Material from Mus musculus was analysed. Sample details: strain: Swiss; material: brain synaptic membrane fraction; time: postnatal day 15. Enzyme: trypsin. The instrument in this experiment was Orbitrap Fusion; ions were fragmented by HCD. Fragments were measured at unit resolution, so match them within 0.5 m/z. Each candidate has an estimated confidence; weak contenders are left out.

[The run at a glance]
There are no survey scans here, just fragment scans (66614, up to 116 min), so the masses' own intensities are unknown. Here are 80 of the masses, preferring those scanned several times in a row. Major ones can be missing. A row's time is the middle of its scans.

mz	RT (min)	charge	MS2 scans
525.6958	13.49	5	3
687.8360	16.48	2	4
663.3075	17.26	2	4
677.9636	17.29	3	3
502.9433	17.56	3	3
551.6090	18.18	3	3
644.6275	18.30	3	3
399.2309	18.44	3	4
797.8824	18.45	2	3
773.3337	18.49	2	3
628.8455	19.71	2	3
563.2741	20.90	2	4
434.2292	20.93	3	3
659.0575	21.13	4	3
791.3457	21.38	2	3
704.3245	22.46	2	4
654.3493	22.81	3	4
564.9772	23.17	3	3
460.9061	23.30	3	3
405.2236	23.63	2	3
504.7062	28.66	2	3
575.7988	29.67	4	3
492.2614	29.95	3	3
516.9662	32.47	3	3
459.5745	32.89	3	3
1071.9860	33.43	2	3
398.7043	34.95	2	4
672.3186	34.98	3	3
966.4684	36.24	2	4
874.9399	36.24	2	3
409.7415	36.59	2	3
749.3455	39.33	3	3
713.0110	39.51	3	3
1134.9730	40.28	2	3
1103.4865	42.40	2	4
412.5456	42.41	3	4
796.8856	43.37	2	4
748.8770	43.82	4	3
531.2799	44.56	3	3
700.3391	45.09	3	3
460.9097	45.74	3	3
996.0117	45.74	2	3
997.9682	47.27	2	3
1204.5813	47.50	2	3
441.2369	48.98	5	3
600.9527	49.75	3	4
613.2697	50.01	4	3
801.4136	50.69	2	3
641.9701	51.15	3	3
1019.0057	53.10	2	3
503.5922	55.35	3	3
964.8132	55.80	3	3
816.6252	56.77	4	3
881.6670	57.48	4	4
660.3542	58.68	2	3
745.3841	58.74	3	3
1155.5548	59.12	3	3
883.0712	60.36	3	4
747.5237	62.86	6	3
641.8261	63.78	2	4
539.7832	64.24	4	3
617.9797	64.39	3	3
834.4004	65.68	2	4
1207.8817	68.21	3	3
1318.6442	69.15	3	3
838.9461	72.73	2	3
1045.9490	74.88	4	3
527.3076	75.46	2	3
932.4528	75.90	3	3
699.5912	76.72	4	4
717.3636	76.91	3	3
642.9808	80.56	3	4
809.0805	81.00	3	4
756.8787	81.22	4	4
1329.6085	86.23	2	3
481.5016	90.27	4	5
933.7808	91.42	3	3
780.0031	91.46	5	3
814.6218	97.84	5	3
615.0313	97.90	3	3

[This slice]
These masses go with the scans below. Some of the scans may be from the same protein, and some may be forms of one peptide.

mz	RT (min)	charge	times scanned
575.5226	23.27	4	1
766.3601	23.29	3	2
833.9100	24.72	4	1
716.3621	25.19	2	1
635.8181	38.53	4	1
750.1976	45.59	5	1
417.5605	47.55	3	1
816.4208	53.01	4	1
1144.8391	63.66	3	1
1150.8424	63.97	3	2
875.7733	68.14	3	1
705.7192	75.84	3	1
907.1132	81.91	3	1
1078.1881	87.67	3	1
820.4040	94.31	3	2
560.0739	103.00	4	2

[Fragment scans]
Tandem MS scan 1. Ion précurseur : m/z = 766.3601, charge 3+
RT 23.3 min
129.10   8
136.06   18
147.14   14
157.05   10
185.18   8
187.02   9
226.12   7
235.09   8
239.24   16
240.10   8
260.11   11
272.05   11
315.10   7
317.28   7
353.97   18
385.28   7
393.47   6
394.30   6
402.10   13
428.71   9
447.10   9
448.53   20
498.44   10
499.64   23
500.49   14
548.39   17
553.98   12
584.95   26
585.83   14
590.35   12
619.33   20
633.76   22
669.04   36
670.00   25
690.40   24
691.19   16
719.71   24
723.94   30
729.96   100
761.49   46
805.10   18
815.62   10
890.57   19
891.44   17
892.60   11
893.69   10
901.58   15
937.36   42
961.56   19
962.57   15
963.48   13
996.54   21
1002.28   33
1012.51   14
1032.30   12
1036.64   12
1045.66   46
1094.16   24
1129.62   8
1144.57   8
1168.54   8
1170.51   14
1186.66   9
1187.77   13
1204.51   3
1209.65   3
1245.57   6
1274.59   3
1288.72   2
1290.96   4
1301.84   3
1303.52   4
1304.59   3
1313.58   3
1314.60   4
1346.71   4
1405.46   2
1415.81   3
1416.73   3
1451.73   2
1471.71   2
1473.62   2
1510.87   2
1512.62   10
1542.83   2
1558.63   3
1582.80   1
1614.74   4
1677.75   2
Best candidate: ASHSEHHPDLGPAAEAAASQASR, high, 99%
Protein: Ubiquitin carboxyl-terminal hydrolase 19 (Usp19, Q3UJD6)
Explained peaks: 548.39 y5, 584.95 b11²⁺ or y13-H2O²⁺, 619.33 y6, 669.04 b13²⁺, 690.40 y7, 761.49 y8, 890.57 y9, 961.56 y10, 1129.62 y12, 1168.54 b11, 1186.66 y13

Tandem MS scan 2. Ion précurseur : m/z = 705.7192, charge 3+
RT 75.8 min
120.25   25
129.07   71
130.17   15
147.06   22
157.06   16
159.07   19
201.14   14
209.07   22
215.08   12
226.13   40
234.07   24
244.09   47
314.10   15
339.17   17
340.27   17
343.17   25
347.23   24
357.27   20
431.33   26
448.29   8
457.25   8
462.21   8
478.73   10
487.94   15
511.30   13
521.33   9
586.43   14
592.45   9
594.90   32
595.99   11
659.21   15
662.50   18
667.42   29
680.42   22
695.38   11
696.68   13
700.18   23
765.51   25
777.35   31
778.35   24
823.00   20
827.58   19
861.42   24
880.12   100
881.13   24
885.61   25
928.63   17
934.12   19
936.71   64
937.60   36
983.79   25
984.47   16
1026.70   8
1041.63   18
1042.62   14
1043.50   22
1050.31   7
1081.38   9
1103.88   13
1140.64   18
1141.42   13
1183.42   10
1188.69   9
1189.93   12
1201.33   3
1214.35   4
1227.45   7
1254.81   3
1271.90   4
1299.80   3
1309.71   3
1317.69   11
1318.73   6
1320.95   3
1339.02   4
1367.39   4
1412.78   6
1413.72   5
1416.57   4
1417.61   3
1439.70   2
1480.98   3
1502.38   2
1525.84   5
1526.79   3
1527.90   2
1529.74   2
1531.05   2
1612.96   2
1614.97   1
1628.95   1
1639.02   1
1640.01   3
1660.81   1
Best candidate: DKINDLVEFPVRNLDLSK, high, 99%
Protein: Ubiquitin carboxyl-terminal hydrolase 19 (Usp19, Q3UJD6)
Explained peaks: 120.25 imm(F), 129.07 y1-H2O, 147.06 y1, 226.13 b2-H2O, 234.07 y2, 244.09 b2, 339.17 b3-H2O, 347.23 y3, 357.27 b3, 462.21 y4, 521.33 y9²⁺, 586.43 b10²⁺ or b5, 594.90 y10²⁺, 659.21 y11²⁺, 667.42 y17³⁺, 765.51 y13²⁺, 823.00 y14²⁺, 827.58 b14²⁺, 880.12 y15²⁺, 936.71 y16²⁺, 1041.63 y9, 1042.62 y9 13C, 1188.69 y10, 1299.80 y11-H2O, 1317.69 y11, 1318.73 y11 13C, 1416.57 y12, 1417.61 y12 13C, 1529.74 y13

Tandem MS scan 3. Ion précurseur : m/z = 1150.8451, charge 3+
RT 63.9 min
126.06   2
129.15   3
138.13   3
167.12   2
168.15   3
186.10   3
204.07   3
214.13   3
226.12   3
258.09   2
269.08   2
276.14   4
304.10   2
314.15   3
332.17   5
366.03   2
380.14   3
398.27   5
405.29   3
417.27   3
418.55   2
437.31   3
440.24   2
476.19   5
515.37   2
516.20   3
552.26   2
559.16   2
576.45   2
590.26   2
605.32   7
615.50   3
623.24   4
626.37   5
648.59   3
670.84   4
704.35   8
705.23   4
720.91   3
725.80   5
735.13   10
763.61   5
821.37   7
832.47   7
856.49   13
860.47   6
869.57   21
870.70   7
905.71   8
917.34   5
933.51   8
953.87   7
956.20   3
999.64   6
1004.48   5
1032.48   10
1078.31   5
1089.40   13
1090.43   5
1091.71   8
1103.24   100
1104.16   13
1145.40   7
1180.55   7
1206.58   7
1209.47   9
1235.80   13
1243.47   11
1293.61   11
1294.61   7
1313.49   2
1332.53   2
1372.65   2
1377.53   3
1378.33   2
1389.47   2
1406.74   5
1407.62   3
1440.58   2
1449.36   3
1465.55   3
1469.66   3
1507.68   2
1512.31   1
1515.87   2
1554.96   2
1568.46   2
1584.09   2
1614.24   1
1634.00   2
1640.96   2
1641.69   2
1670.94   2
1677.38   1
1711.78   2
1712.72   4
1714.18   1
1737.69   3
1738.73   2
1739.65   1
Best candidate: RGPEGEGSM(+15.99)DGPGPQGDAPSFLSDSATQVEAEEK picked at isotope +2, fairly high, 95%; else RGPEGEGSM(+15.99)DGPGPQ(+0.98)GDAPSFLSDSATQVEAEEK picked at isotope +1, very low, 5%
Protein: Ubiquitin carboxyl-terminal hydrolase 19 (Usp19, Q3UJD6)
Explained peaks (first sequence): 186.10 a2, 214.13 b2, 276.14 y2, 405.29 y3, 440.24 b4, 476.19 y4, 605.32 y5, 626.37 b6, 670.84 b14²⁺, 704.35 y6, 705.23 y6 13C, 735.13 b15²⁺, 832.47 y7, 856.49 b18²⁺, 869.57 y16²⁺, 917.34 b9, 933.51 y8, 1004.48 y9, 1032.48 b10, 1089.40 b11, 1090.43 b11 13C, 1103.24 y21²⁺, 1180.55 y23²⁺, 1206.58 y11, 1209.47 y24²⁺, 1243.47 b13, 1293.61 y12, 1294.61 y12 13C, 1406.74 y13, 1407.62 y13 13C, 1711.78 b18

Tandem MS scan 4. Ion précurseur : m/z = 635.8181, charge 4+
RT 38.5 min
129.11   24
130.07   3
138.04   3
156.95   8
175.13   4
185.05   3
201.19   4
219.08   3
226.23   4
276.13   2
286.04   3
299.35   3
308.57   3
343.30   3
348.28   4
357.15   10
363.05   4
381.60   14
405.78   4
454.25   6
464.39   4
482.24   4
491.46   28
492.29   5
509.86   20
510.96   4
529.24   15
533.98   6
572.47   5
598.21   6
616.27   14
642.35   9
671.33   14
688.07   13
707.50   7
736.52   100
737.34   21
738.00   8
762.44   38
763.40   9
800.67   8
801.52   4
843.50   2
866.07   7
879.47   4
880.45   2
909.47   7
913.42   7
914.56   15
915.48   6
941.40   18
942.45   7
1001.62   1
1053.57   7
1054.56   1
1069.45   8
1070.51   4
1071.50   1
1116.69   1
Best candidate: REQDSPPMKPGALDAIREETGSR, high, 99%
Protein: Reticulon-1 (Rtn1, Q8K0T0)
Explained peaks: 129.11 a1, 175.13 y1, 286.04 b2, 357.15 b6²⁺, 405.78 b7²⁺, 491.46 y14³⁺, 509.86 y9²⁺, 529.24 b4, 598.21 b5-H2O, 616.27 b5, 642.35 y18³⁺, 671.33 y19³⁺, 688.07 y13²⁺, 736.52 y14²⁺, 800.67 y15²⁺, 866.07 y16²⁺, 914.56 y17²⁺, 941.40 b8, 942.45 b8 13C, 1069.45 b9, 1070.51 b9 13C

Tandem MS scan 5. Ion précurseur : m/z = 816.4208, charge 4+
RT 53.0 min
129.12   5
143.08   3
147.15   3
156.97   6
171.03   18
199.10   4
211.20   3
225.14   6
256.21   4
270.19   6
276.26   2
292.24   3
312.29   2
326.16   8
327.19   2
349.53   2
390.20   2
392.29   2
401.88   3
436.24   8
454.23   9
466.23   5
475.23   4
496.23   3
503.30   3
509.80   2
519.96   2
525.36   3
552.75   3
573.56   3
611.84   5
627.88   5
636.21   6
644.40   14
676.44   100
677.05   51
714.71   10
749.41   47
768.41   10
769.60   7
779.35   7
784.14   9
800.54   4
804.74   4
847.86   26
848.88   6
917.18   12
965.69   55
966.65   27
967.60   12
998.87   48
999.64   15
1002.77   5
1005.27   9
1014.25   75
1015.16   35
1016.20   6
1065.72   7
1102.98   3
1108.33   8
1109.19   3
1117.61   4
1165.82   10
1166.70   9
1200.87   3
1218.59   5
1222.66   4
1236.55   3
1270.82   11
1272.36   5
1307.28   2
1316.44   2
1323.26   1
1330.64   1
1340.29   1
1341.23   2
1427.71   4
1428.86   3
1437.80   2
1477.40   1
Best candidate: VAVPTGPTPLDSTPPGGGPHPLTGQEEARAVEK, high, 99%
Protein: Ubiquitin carboxyl-terminal hydrolase 19 (Usp19, Q3UJD6)
Explained peaks: 129.12 y1-H2O, 143.08 a2, 147.15 y1, 171.03 b2, 270.19 b3, 276.26 y2, 466.23 y8²⁺, 525.36 b6, 644.40 y19³⁺, 676.44 y20³⁺, 714.71 y13²⁺, 847.86 y25³⁺, 917.18 y18²⁺, 965.69 y19²⁺, 998.87 y30³⁺, 1005.27 y20-H2O²⁺, 1014.25 y20²⁺, 1108.33 y22²⁺, 1117.61 b12-H2O, 1165.82 y23²⁺, 1218.59 b13-H2O, 1236.55 b13, 1270.82 y25²⁺, 1330.64 y12, 1427.71 y13, 1428.86 y13 13C

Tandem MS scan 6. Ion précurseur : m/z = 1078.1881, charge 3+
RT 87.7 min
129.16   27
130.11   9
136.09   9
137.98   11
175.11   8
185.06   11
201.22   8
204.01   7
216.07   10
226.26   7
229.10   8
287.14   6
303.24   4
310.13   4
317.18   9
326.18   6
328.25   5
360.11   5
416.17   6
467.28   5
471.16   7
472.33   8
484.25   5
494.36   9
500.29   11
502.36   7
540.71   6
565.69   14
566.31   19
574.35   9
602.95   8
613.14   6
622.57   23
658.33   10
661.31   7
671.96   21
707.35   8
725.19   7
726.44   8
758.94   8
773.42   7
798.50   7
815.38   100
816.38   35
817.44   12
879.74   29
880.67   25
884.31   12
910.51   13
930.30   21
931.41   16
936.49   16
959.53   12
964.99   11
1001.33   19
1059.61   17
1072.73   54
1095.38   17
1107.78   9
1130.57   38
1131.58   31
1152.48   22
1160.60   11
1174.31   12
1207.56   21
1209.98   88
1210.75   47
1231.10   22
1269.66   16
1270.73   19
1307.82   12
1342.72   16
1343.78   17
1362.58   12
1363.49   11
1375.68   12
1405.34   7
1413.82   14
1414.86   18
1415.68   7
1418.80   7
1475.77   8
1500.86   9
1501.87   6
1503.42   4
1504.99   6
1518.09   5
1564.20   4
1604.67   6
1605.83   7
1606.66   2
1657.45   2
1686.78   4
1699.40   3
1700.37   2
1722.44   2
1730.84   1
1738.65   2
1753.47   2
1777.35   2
Best candidate: NNERLQEFVLVASKELECAEDPGSAGEAAR, high, 98%
Protein: Ubiquitin carboxyl-terminal hydrolase 19 (Usp19, Q3UJD6)
Explained peaks: 175.11 y1, 201.22 a2, 317.18 y3, 565.69 y12²⁺ or b9²⁺, 574.35 y6, 622.57 b10²⁺, 661.31 y7, 671.96 b11²⁺, 707.35 b12²⁺, 798.50 y9-NH3, 815.38 y9, 816.38 y9 13C, 879.74 b15²⁺, 884.31 b7, 910.51 y18²⁺, 930.30 y10, 936.49 b16²⁺, 959.53 y27³⁺, 1059.61 y11, 1130.57 y12 or b9, 1152.48 b20²⁺, 1209.98 b21²⁺, 1342.72 b11, 1362.58 y14, 1363.49 y14 13C, 1413.82 b12, 1475.77 y15, 1500.86 b13, 1501.87 b13 13C, 1604.67 y16, 1605.83 y16 13C

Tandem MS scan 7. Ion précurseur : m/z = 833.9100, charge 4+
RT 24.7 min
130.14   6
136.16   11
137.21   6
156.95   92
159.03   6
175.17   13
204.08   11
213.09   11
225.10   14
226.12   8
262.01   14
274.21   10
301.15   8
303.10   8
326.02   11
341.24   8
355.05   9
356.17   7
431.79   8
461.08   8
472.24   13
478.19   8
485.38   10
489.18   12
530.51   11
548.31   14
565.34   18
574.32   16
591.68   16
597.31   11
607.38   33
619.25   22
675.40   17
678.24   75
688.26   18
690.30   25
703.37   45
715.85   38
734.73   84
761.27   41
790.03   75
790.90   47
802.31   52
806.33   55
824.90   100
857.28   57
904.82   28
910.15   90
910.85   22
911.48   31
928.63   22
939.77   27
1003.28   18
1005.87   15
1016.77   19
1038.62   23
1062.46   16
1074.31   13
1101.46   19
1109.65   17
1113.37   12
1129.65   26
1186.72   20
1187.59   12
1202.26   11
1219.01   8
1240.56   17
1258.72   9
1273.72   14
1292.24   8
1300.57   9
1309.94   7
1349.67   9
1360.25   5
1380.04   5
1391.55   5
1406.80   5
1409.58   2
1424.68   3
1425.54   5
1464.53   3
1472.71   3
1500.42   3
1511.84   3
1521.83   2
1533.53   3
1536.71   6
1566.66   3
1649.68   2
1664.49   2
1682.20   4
Best candidate: NSPVERPPRASHSEHHPDLGPAAEAAASQASR picked at isotope +3, fairly high, 85%
Protein: Ubiquitin carboxyl-terminal hydrolase 19 (Usp19, Q3UJD6)
Explained peaks: 156.95 y1-H2O, 175.17 y1, 262.01 y2, 461.08 y4, 548.31 y5, 565.34 y12²⁺, 607.38 b16³⁺, 619.25 y6, 690.30 y7, 734.73 b20³⁺, 761.27 y8, 824.90 y17²⁺, 857.28 b24³⁺, 910.15 b16²⁺, 1101.46 b20²⁺, 1113.37 y22²⁺, 1129.65 y12, 1186.72 y13, 1187.59 y13 13C, 1300.57 a12, 1391.55 b27²⁺, 1511.84 y16

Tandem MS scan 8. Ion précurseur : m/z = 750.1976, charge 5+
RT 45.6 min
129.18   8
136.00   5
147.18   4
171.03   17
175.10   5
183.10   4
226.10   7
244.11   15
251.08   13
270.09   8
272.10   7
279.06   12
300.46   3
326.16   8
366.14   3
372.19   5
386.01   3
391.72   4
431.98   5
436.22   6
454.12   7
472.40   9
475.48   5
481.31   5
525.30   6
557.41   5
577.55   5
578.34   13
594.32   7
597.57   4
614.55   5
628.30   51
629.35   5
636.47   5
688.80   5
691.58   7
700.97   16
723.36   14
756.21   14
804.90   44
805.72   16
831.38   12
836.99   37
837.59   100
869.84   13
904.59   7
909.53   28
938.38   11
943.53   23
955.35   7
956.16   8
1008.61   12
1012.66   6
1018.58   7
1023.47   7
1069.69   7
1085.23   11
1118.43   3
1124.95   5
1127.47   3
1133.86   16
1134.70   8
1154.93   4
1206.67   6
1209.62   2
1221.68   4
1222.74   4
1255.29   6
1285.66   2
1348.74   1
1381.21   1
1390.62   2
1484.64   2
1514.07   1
Best candidate: VAVPTGPTPLDSTPPGGGPHPLTGQEEARAVEKEKPK picked at isotope +2, fairly high, 90%
Protein: Ubiquitin carboxyl-terminal hydrolase 19 (Usp19, Q3UJD6)
Explained peaks: 147.18 y1, 171.03 b2, 226.10 y2-H2O, 244.11 y2, 251.08 y4²⁺, 270.09 b3, 372.19 y3, 525.30 b6, 578.34 y10²⁺, 594.32 a7, 723.36 b8, 804.90 y23³⁺, 837.59 y24³⁺, 909.53 b20-H2O²⁺, 938.38 y27³⁺, 1008.61 y29³⁺, 1023.47 b22²⁺, 1206.67 y23²⁺, 1255.29 y24²⁺

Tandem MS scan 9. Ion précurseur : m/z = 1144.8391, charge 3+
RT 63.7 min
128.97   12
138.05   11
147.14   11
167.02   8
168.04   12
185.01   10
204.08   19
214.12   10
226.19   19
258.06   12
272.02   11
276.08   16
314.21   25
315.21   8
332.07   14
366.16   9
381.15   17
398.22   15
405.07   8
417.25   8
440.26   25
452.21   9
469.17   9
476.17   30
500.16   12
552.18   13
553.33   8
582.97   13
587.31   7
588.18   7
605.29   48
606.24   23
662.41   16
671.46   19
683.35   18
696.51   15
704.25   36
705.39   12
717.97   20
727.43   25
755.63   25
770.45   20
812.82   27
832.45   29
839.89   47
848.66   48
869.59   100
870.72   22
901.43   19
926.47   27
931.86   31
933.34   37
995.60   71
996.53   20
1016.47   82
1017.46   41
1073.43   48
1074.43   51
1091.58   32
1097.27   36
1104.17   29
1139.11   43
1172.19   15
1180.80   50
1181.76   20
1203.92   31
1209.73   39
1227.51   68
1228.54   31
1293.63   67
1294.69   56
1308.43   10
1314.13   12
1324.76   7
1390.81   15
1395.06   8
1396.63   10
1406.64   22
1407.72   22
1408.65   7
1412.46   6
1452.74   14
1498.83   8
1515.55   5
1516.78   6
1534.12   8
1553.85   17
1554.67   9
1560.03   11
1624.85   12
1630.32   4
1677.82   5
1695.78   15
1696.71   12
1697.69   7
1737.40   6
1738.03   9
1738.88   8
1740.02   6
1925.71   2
Best candidate: RGPEGEGSMDGPGPQGDAPSFLSDSATQVEAEEK, high, 99%
Protein: Ubiquitin carboxyl-terminal hydrolase 19 (Usp19, Q3UJD6)
Explained peaks: 147.14 y1, 214.12 b2, 258.06 y2-H2O, 276.08 y2, 405.07 y3, 440.26 b4, 476.17 y4, 587.31 y5-H2O, 605.29 y5, 606.24 y5 13C, 683.35 b7, 704.25 y6, 705.39 y6 13C, 755.63 b16²⁺, 770.45 b8, 812.82 b17²⁺, 832.45 y7, 848.66 b18²⁺, 869.59 y16²⁺, 901.43 b9, 931.86 b20-H2O²⁺ or b20-NH3²⁺, 933.34 y8, 1016.47 b10, 1017.46 b10 13C, 1073.43 b11, 1091.58 y10, 1139.11 parent-H2O³⁺, 1180.80 y23²⁺, 1227.51 b13, 1228.54 b13 13C, 1293.63 y12, 1294.69 y12 13C, 1324.76 b14, 1406.64 y13, 1407.72 y13 13C, 1452.74 b15, 1553.85 y14, 1554.67 y14 13C, 1677.82 b18-H2O, 1695.78 b18, 1696.71 b18 13C

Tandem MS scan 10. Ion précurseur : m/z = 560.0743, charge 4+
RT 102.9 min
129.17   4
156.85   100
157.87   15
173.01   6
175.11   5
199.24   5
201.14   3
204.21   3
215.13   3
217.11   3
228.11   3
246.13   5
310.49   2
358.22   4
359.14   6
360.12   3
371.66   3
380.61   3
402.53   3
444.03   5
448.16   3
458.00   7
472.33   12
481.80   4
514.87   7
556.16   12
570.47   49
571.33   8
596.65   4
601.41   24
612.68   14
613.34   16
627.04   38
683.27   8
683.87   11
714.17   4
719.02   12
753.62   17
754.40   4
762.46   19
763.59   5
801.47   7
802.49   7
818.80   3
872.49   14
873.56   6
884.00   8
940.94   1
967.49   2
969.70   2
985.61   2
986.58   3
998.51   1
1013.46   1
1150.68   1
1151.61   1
Best candidate: RDERPLFPQILASIELLAR, high, 99%
Protein: Serine/threonine-protein kinase B-raf (Braf, P28028)
Explained peaks: 129.17 a1, 175.11 y1, 201.14 b3²⁺, 228.11 y2-H2O, 246.13 y2, 359.14 y3, 472.33 y4, 570.47 b9²⁺, 601.41 y5, 613.34 y16³⁺, 627.04 b10²⁺, 683.87 b11²⁺, 719.02 b12²⁺, 753.62 b13-H2O²⁺, 762.46 b13²⁺, 801.47 y7, 872.49 y8, 873.56 y8 13C, 985.61 y9

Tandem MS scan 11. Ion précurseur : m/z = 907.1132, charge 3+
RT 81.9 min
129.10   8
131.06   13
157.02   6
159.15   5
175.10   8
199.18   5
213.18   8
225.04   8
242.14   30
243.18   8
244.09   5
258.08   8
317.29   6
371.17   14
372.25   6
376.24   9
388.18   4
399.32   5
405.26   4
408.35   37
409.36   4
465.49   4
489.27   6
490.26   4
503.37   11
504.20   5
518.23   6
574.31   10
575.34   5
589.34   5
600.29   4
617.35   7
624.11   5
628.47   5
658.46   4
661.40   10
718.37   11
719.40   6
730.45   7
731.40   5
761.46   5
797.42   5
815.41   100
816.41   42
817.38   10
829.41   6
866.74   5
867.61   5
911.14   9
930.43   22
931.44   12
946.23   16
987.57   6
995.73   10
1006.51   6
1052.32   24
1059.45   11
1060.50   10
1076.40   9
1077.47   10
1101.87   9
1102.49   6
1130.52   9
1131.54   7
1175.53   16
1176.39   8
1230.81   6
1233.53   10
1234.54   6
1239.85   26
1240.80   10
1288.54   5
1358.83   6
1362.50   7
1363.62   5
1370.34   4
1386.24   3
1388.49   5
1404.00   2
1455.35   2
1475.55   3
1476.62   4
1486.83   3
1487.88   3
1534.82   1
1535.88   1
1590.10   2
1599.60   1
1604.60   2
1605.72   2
Relative to scan 6, the neutral mass is about 513.22 Da lighter. The peaks in common include that scan's y6, y7, y9, y10, y11, y14, y15 and y16. Moved by the same mass: scan 6's b7 to 371.17 (b3 here), b11 to 829.41 (b7 here), b13 to 987.57 (b9 here).
Best candidate: LQEFVLVASKELECAEDPGSAGEAAR, high, 99%
Protein: Ubiquitin carboxyl-terminal hydrolase 19 (Usp19, Q3UJD6)
Explained peaks: 159.15 y3²⁺, 175.10 y1, 225.04 b2-NH3, 242.14 b2, 317.29 y3, 371.17 b3, 408.35 y9²⁺, 503.37 y5, 504.20 y5 13C, 518.23 b4, 574.31 y6, 575.34 y6 13C, 589.34 a5, 600.29 b5-NH3, 661.40 y7, 718.37 y8, 719.40 y8 13C, 730.45 b6, 797.42 y9-H2O, 815.41 y9, 816.41 y9 13C, 829.41 b7, 930.43 y10, 931.44 y10 13C, 946.23 y19²⁺, 987.57 b9, 995.73 y20²⁺, 1052.32 y21²⁺, 1059.45 y11, 1101.87 y22²⁺, 1130.52 y12, 1131.54 y12 13C, 1175.53 y23²⁺, 1233.53 y13, 1234.54 y13 13C, 1239.85 y24²⁺, 1362.50 y14, 1363.62 y14 13C, 1475.55 y15, 1486.83 b13, 1487.88 b13 13C, 1604.60 y16, 1605.72 y16 13C

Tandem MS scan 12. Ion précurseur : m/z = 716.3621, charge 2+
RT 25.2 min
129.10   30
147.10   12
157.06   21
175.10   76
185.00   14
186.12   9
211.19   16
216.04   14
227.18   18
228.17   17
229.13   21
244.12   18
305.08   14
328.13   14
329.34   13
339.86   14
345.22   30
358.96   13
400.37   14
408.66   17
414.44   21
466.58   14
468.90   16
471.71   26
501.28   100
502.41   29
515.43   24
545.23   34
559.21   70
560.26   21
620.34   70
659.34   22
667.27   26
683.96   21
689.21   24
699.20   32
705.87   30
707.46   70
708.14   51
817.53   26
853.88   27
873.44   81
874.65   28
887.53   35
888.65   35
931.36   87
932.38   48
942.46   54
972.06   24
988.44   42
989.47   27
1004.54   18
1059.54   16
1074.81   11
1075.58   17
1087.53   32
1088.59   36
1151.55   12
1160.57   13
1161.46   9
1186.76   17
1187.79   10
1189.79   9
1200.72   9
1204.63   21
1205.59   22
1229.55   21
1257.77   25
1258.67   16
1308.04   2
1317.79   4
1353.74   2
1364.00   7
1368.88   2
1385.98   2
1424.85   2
Best candidate: ARSEDSGLDGVVAR, high, 99%
Protein: Ubiquitin carboxyl-terminal hydrolase 19 (Usp19, Q3UJD6)
Explained peaks: 157.06 y1-H2O, 175.10 y1, 211.19 b2-NH3, 229.13 y2-NH3, 328.13 y3-NH3, 345.22 y3, 408.66 b8²⁺, 501.28 y5, 502.41 y5 13C, 559.21 b5, 560.26 b5 13C, 707.46 parent-H2O²⁺, 708.14 parent-NH3²⁺, 873.44 y9, 931.36 b9, 932.38 b9 13C, 988.44 y10, 989.47 y10 13C, 1087.53 b11, 1204.63 y12, 1229.55 a13

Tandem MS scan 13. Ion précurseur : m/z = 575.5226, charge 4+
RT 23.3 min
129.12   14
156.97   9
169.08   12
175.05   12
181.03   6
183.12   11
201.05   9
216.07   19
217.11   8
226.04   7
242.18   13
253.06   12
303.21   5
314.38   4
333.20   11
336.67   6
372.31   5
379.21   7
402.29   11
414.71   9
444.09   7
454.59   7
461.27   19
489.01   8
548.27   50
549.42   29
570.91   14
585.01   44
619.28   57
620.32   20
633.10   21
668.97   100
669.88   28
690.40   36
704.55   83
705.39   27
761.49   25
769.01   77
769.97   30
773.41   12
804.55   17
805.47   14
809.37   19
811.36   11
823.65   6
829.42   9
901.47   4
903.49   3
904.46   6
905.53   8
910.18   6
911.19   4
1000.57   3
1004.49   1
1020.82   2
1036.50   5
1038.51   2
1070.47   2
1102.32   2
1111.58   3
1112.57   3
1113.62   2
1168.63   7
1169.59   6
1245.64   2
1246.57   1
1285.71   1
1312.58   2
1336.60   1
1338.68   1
Best candidate: ASHSEHHPDLGPAAEAAASQASR picked at isotope +2, high, 99%
Protein: Ubiquitin carboxyl-terminal hydrolase 19 (Usp19, Q3UJD6)
Explained peaks: 175.05 y1, 333.20 y3, 461.27 y4, 548.27 y5, 570.91 parent-H2O⁴⁺, 585.01 b11²⁺, 619.28 y6, 620.32 y6 13C, 633.10 b12²⁺ or y19-H2O³⁺, 668.97 b13²⁺, 690.40 y7, 704.55 b14²⁺, 761.49 y8, 769.01 b15²⁺, 804.55 b16²⁺, 1112.57 y12-NH3, 1113.62 y12-NH3 13C, 1336.60 b13

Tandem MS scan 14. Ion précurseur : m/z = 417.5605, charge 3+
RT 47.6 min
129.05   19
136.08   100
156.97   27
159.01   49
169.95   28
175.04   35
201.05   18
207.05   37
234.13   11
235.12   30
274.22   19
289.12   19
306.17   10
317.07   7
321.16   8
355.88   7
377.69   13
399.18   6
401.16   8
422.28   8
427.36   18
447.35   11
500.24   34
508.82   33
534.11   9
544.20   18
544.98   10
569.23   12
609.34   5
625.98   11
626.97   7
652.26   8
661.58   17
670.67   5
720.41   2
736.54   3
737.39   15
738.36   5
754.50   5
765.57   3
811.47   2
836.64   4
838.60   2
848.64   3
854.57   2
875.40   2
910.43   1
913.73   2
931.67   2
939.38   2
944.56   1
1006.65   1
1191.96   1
Best candidate: YAYVLFYRR, fairly high, 95%
Protein: Ubiquitin carboxyl-terminal hydrolase 19 (Usp19, Q3UJD6)
Explained peaks: 136.08 imm(Y), 175.04 y1, 207.05 a2, 235.12 b2, 321.16 y4²⁺, 377.69 y5²⁺, 427.36 y6²⁺, 508.82 y7²⁺, 544.20 y8²⁺, 737.39 y5-NH3, 738.36 y5-NH3 13C, 754.50 y5

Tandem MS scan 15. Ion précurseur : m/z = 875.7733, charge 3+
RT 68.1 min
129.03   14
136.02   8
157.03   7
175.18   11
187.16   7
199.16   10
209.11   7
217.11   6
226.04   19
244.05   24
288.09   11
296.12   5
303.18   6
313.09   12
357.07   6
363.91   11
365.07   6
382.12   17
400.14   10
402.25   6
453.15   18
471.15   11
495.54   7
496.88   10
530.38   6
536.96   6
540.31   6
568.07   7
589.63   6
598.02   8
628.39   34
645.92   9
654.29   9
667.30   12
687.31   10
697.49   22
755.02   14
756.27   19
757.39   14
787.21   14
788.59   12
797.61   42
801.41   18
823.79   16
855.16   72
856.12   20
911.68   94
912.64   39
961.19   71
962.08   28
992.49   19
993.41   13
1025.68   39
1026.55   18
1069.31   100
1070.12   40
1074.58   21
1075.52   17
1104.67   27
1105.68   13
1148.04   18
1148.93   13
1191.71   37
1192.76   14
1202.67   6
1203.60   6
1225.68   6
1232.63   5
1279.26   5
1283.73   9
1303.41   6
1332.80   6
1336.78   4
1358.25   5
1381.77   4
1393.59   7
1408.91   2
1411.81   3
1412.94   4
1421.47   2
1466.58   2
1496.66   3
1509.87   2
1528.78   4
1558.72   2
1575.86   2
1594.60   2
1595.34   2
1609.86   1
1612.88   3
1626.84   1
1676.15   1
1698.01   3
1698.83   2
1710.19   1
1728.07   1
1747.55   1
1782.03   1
Best candidate: ENSSASEVLDSLSQSVHVKPENLR, high, 99%
Protein: Ubiquitin carboxyl-terminal hydrolase 19 (Usp19, Q3UJD6)
Explained peaks: 157.03 y1-H2O, 175.18 y1, 226.04 b2-H2O, 244.05 b2, 288.09 y2, 303.18 a3, 313.09 b3-H2O, 400.14 b4-H2O, 402.25 y3, 471.15 b5-H2O, 496.88 y8²⁺, 628.39 y5, 687.31 b7-H2O, 697.49 y12²⁺, 756.27 y6, 787.21 b8-NH3, 797.61 y14²⁺, 855.16 y15²⁺, 911.68 y16²⁺, 961.19 y17²⁺, 992.49 y8, 993.41 y8 13C, 1025.68 y18²⁺, 1069.31 y19²⁺, 1074.58 y9-NH3, 1075.52 y9-NH3 13C, 1104.67 y20²⁺, 1148.04 y21²⁺, 1191.71 y22²⁺, 1232.63 b12, 1393.59 y12

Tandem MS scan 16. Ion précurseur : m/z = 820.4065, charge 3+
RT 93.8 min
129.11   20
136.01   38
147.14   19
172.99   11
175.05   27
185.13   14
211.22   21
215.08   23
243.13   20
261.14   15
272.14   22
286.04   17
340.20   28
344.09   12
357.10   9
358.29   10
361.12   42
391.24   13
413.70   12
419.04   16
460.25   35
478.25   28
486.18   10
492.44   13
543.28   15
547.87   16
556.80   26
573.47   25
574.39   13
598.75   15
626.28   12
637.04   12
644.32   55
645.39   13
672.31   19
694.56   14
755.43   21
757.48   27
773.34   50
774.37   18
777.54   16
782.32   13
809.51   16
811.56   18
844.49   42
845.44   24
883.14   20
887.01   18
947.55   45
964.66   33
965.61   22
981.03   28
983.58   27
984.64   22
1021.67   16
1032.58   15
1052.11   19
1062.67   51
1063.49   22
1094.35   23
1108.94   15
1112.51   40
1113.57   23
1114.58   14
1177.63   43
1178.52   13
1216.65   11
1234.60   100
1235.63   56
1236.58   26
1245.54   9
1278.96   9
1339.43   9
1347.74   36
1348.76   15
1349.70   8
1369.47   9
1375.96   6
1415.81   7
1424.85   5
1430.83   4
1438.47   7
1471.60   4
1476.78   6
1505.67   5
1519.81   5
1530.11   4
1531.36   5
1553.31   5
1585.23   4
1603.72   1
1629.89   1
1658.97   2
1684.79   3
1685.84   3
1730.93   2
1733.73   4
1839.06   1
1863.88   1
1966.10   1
Best candidate: LEDKGETPLELGDDCSLALVWR, high, 99%
Protein: Ubiquitin carboxyl-terminal hydrolase 19 (Usp19, Q3UJD6)
Explained peaks: 175.05 y1, 215.08 a2, 243.13 b2, 272.14 b5²⁺, 340.20 b3-H2O, 344.09 y2-NH3, 358.29 b3, 361.12 y2, 460.25 y3, 486.18 b4, 492.44 b9²⁺, 543.28 b5, 556.80 b10²⁺, 573.47 y4, 644.32 y5, 645.39 y5 13C, 672.31 b6, 755.43 b7-H2O, 757.48 y6, 773.34 b7, 774.37 b7 13C, 844.49 y7, 845.44 y7 13C, 947.55 y8, 983.58 b9, 1062.67 y9, 1063.49 y9 13C, 1108.94 y20²⁺, 1112.51 b10, 1113.57 b10 13C, 1177.63 y10, 1178.52 y10 13C, 1234.60 y11, 1235.63 y11 13C, 1347.74 y12, 1348.76 y12 13C, 1476.78 y13, 1684.79 b16-H2O, 1685.84 b16-H2O 13C

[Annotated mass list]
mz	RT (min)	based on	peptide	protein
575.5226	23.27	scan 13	ASHSEHHPDLGPAAEAAASQASR picked at isotope +2	Usp19
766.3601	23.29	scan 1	ASHSEHHPDLGPAAEAAASQASR	Usp19
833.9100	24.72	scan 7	NSPVERPPRASHSEHHPDLGPAAEAAASQASR picked at isotope +3	Usp19
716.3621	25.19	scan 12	ARSEDSGLDGVVAR	Usp19
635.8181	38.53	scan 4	REQDSPPMKPGALDAIREETGSR	Rtn1
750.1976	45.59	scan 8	VAVPTGPTPLDSTPPGGGPHPLTGQEEARAVEKEKPK picked at isotope +2	Usp19
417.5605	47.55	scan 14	YAYVLFYRR	Usp19
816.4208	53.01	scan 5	VAVPTGPTPLDSTPPGGGPHPLTGQEEARAVEK	Usp19
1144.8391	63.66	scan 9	RGPEGEGSMDGPGPQGDAPSFLSDSATQVEAEEK	Usp19
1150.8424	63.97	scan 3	RGPEGEGSM(+15.99)DGPGPQGDAPSFLSDSATQVEAEEK picked at isotope +2	Usp19
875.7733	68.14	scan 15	ENSSASEVLDSLSQSVHVKPENLR	Usp19
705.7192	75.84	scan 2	DKINDLVEFPVRNLDLSK	Usp19
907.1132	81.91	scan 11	LQEFVLVASKELECAEDPGSAGEAAR	Usp19
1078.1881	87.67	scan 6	NNERLQEFVLVASKELECAEDPGSAGEAAR	Usp19
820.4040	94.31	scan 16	LEDKGETPLELGDDCSLALVWR	Usp19
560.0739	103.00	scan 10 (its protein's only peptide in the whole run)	RDERPLFPQILASIELLAR	Braf (rests on one peptide)

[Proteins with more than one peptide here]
- Scans 1, 2, 3, 5, 6, 7, 8, 9, 11, 12, 13, 14, 15 and 16: 12 peptides of Ubiquitin carboxyl-terminal hydrolase 19 (Usp19, Q3UJD6). These scans cover residues 213-246, 437-487, 748-771, 1045-1096, 1161-1178, 1247-1255 and 1257-1288 of its 1360 residues.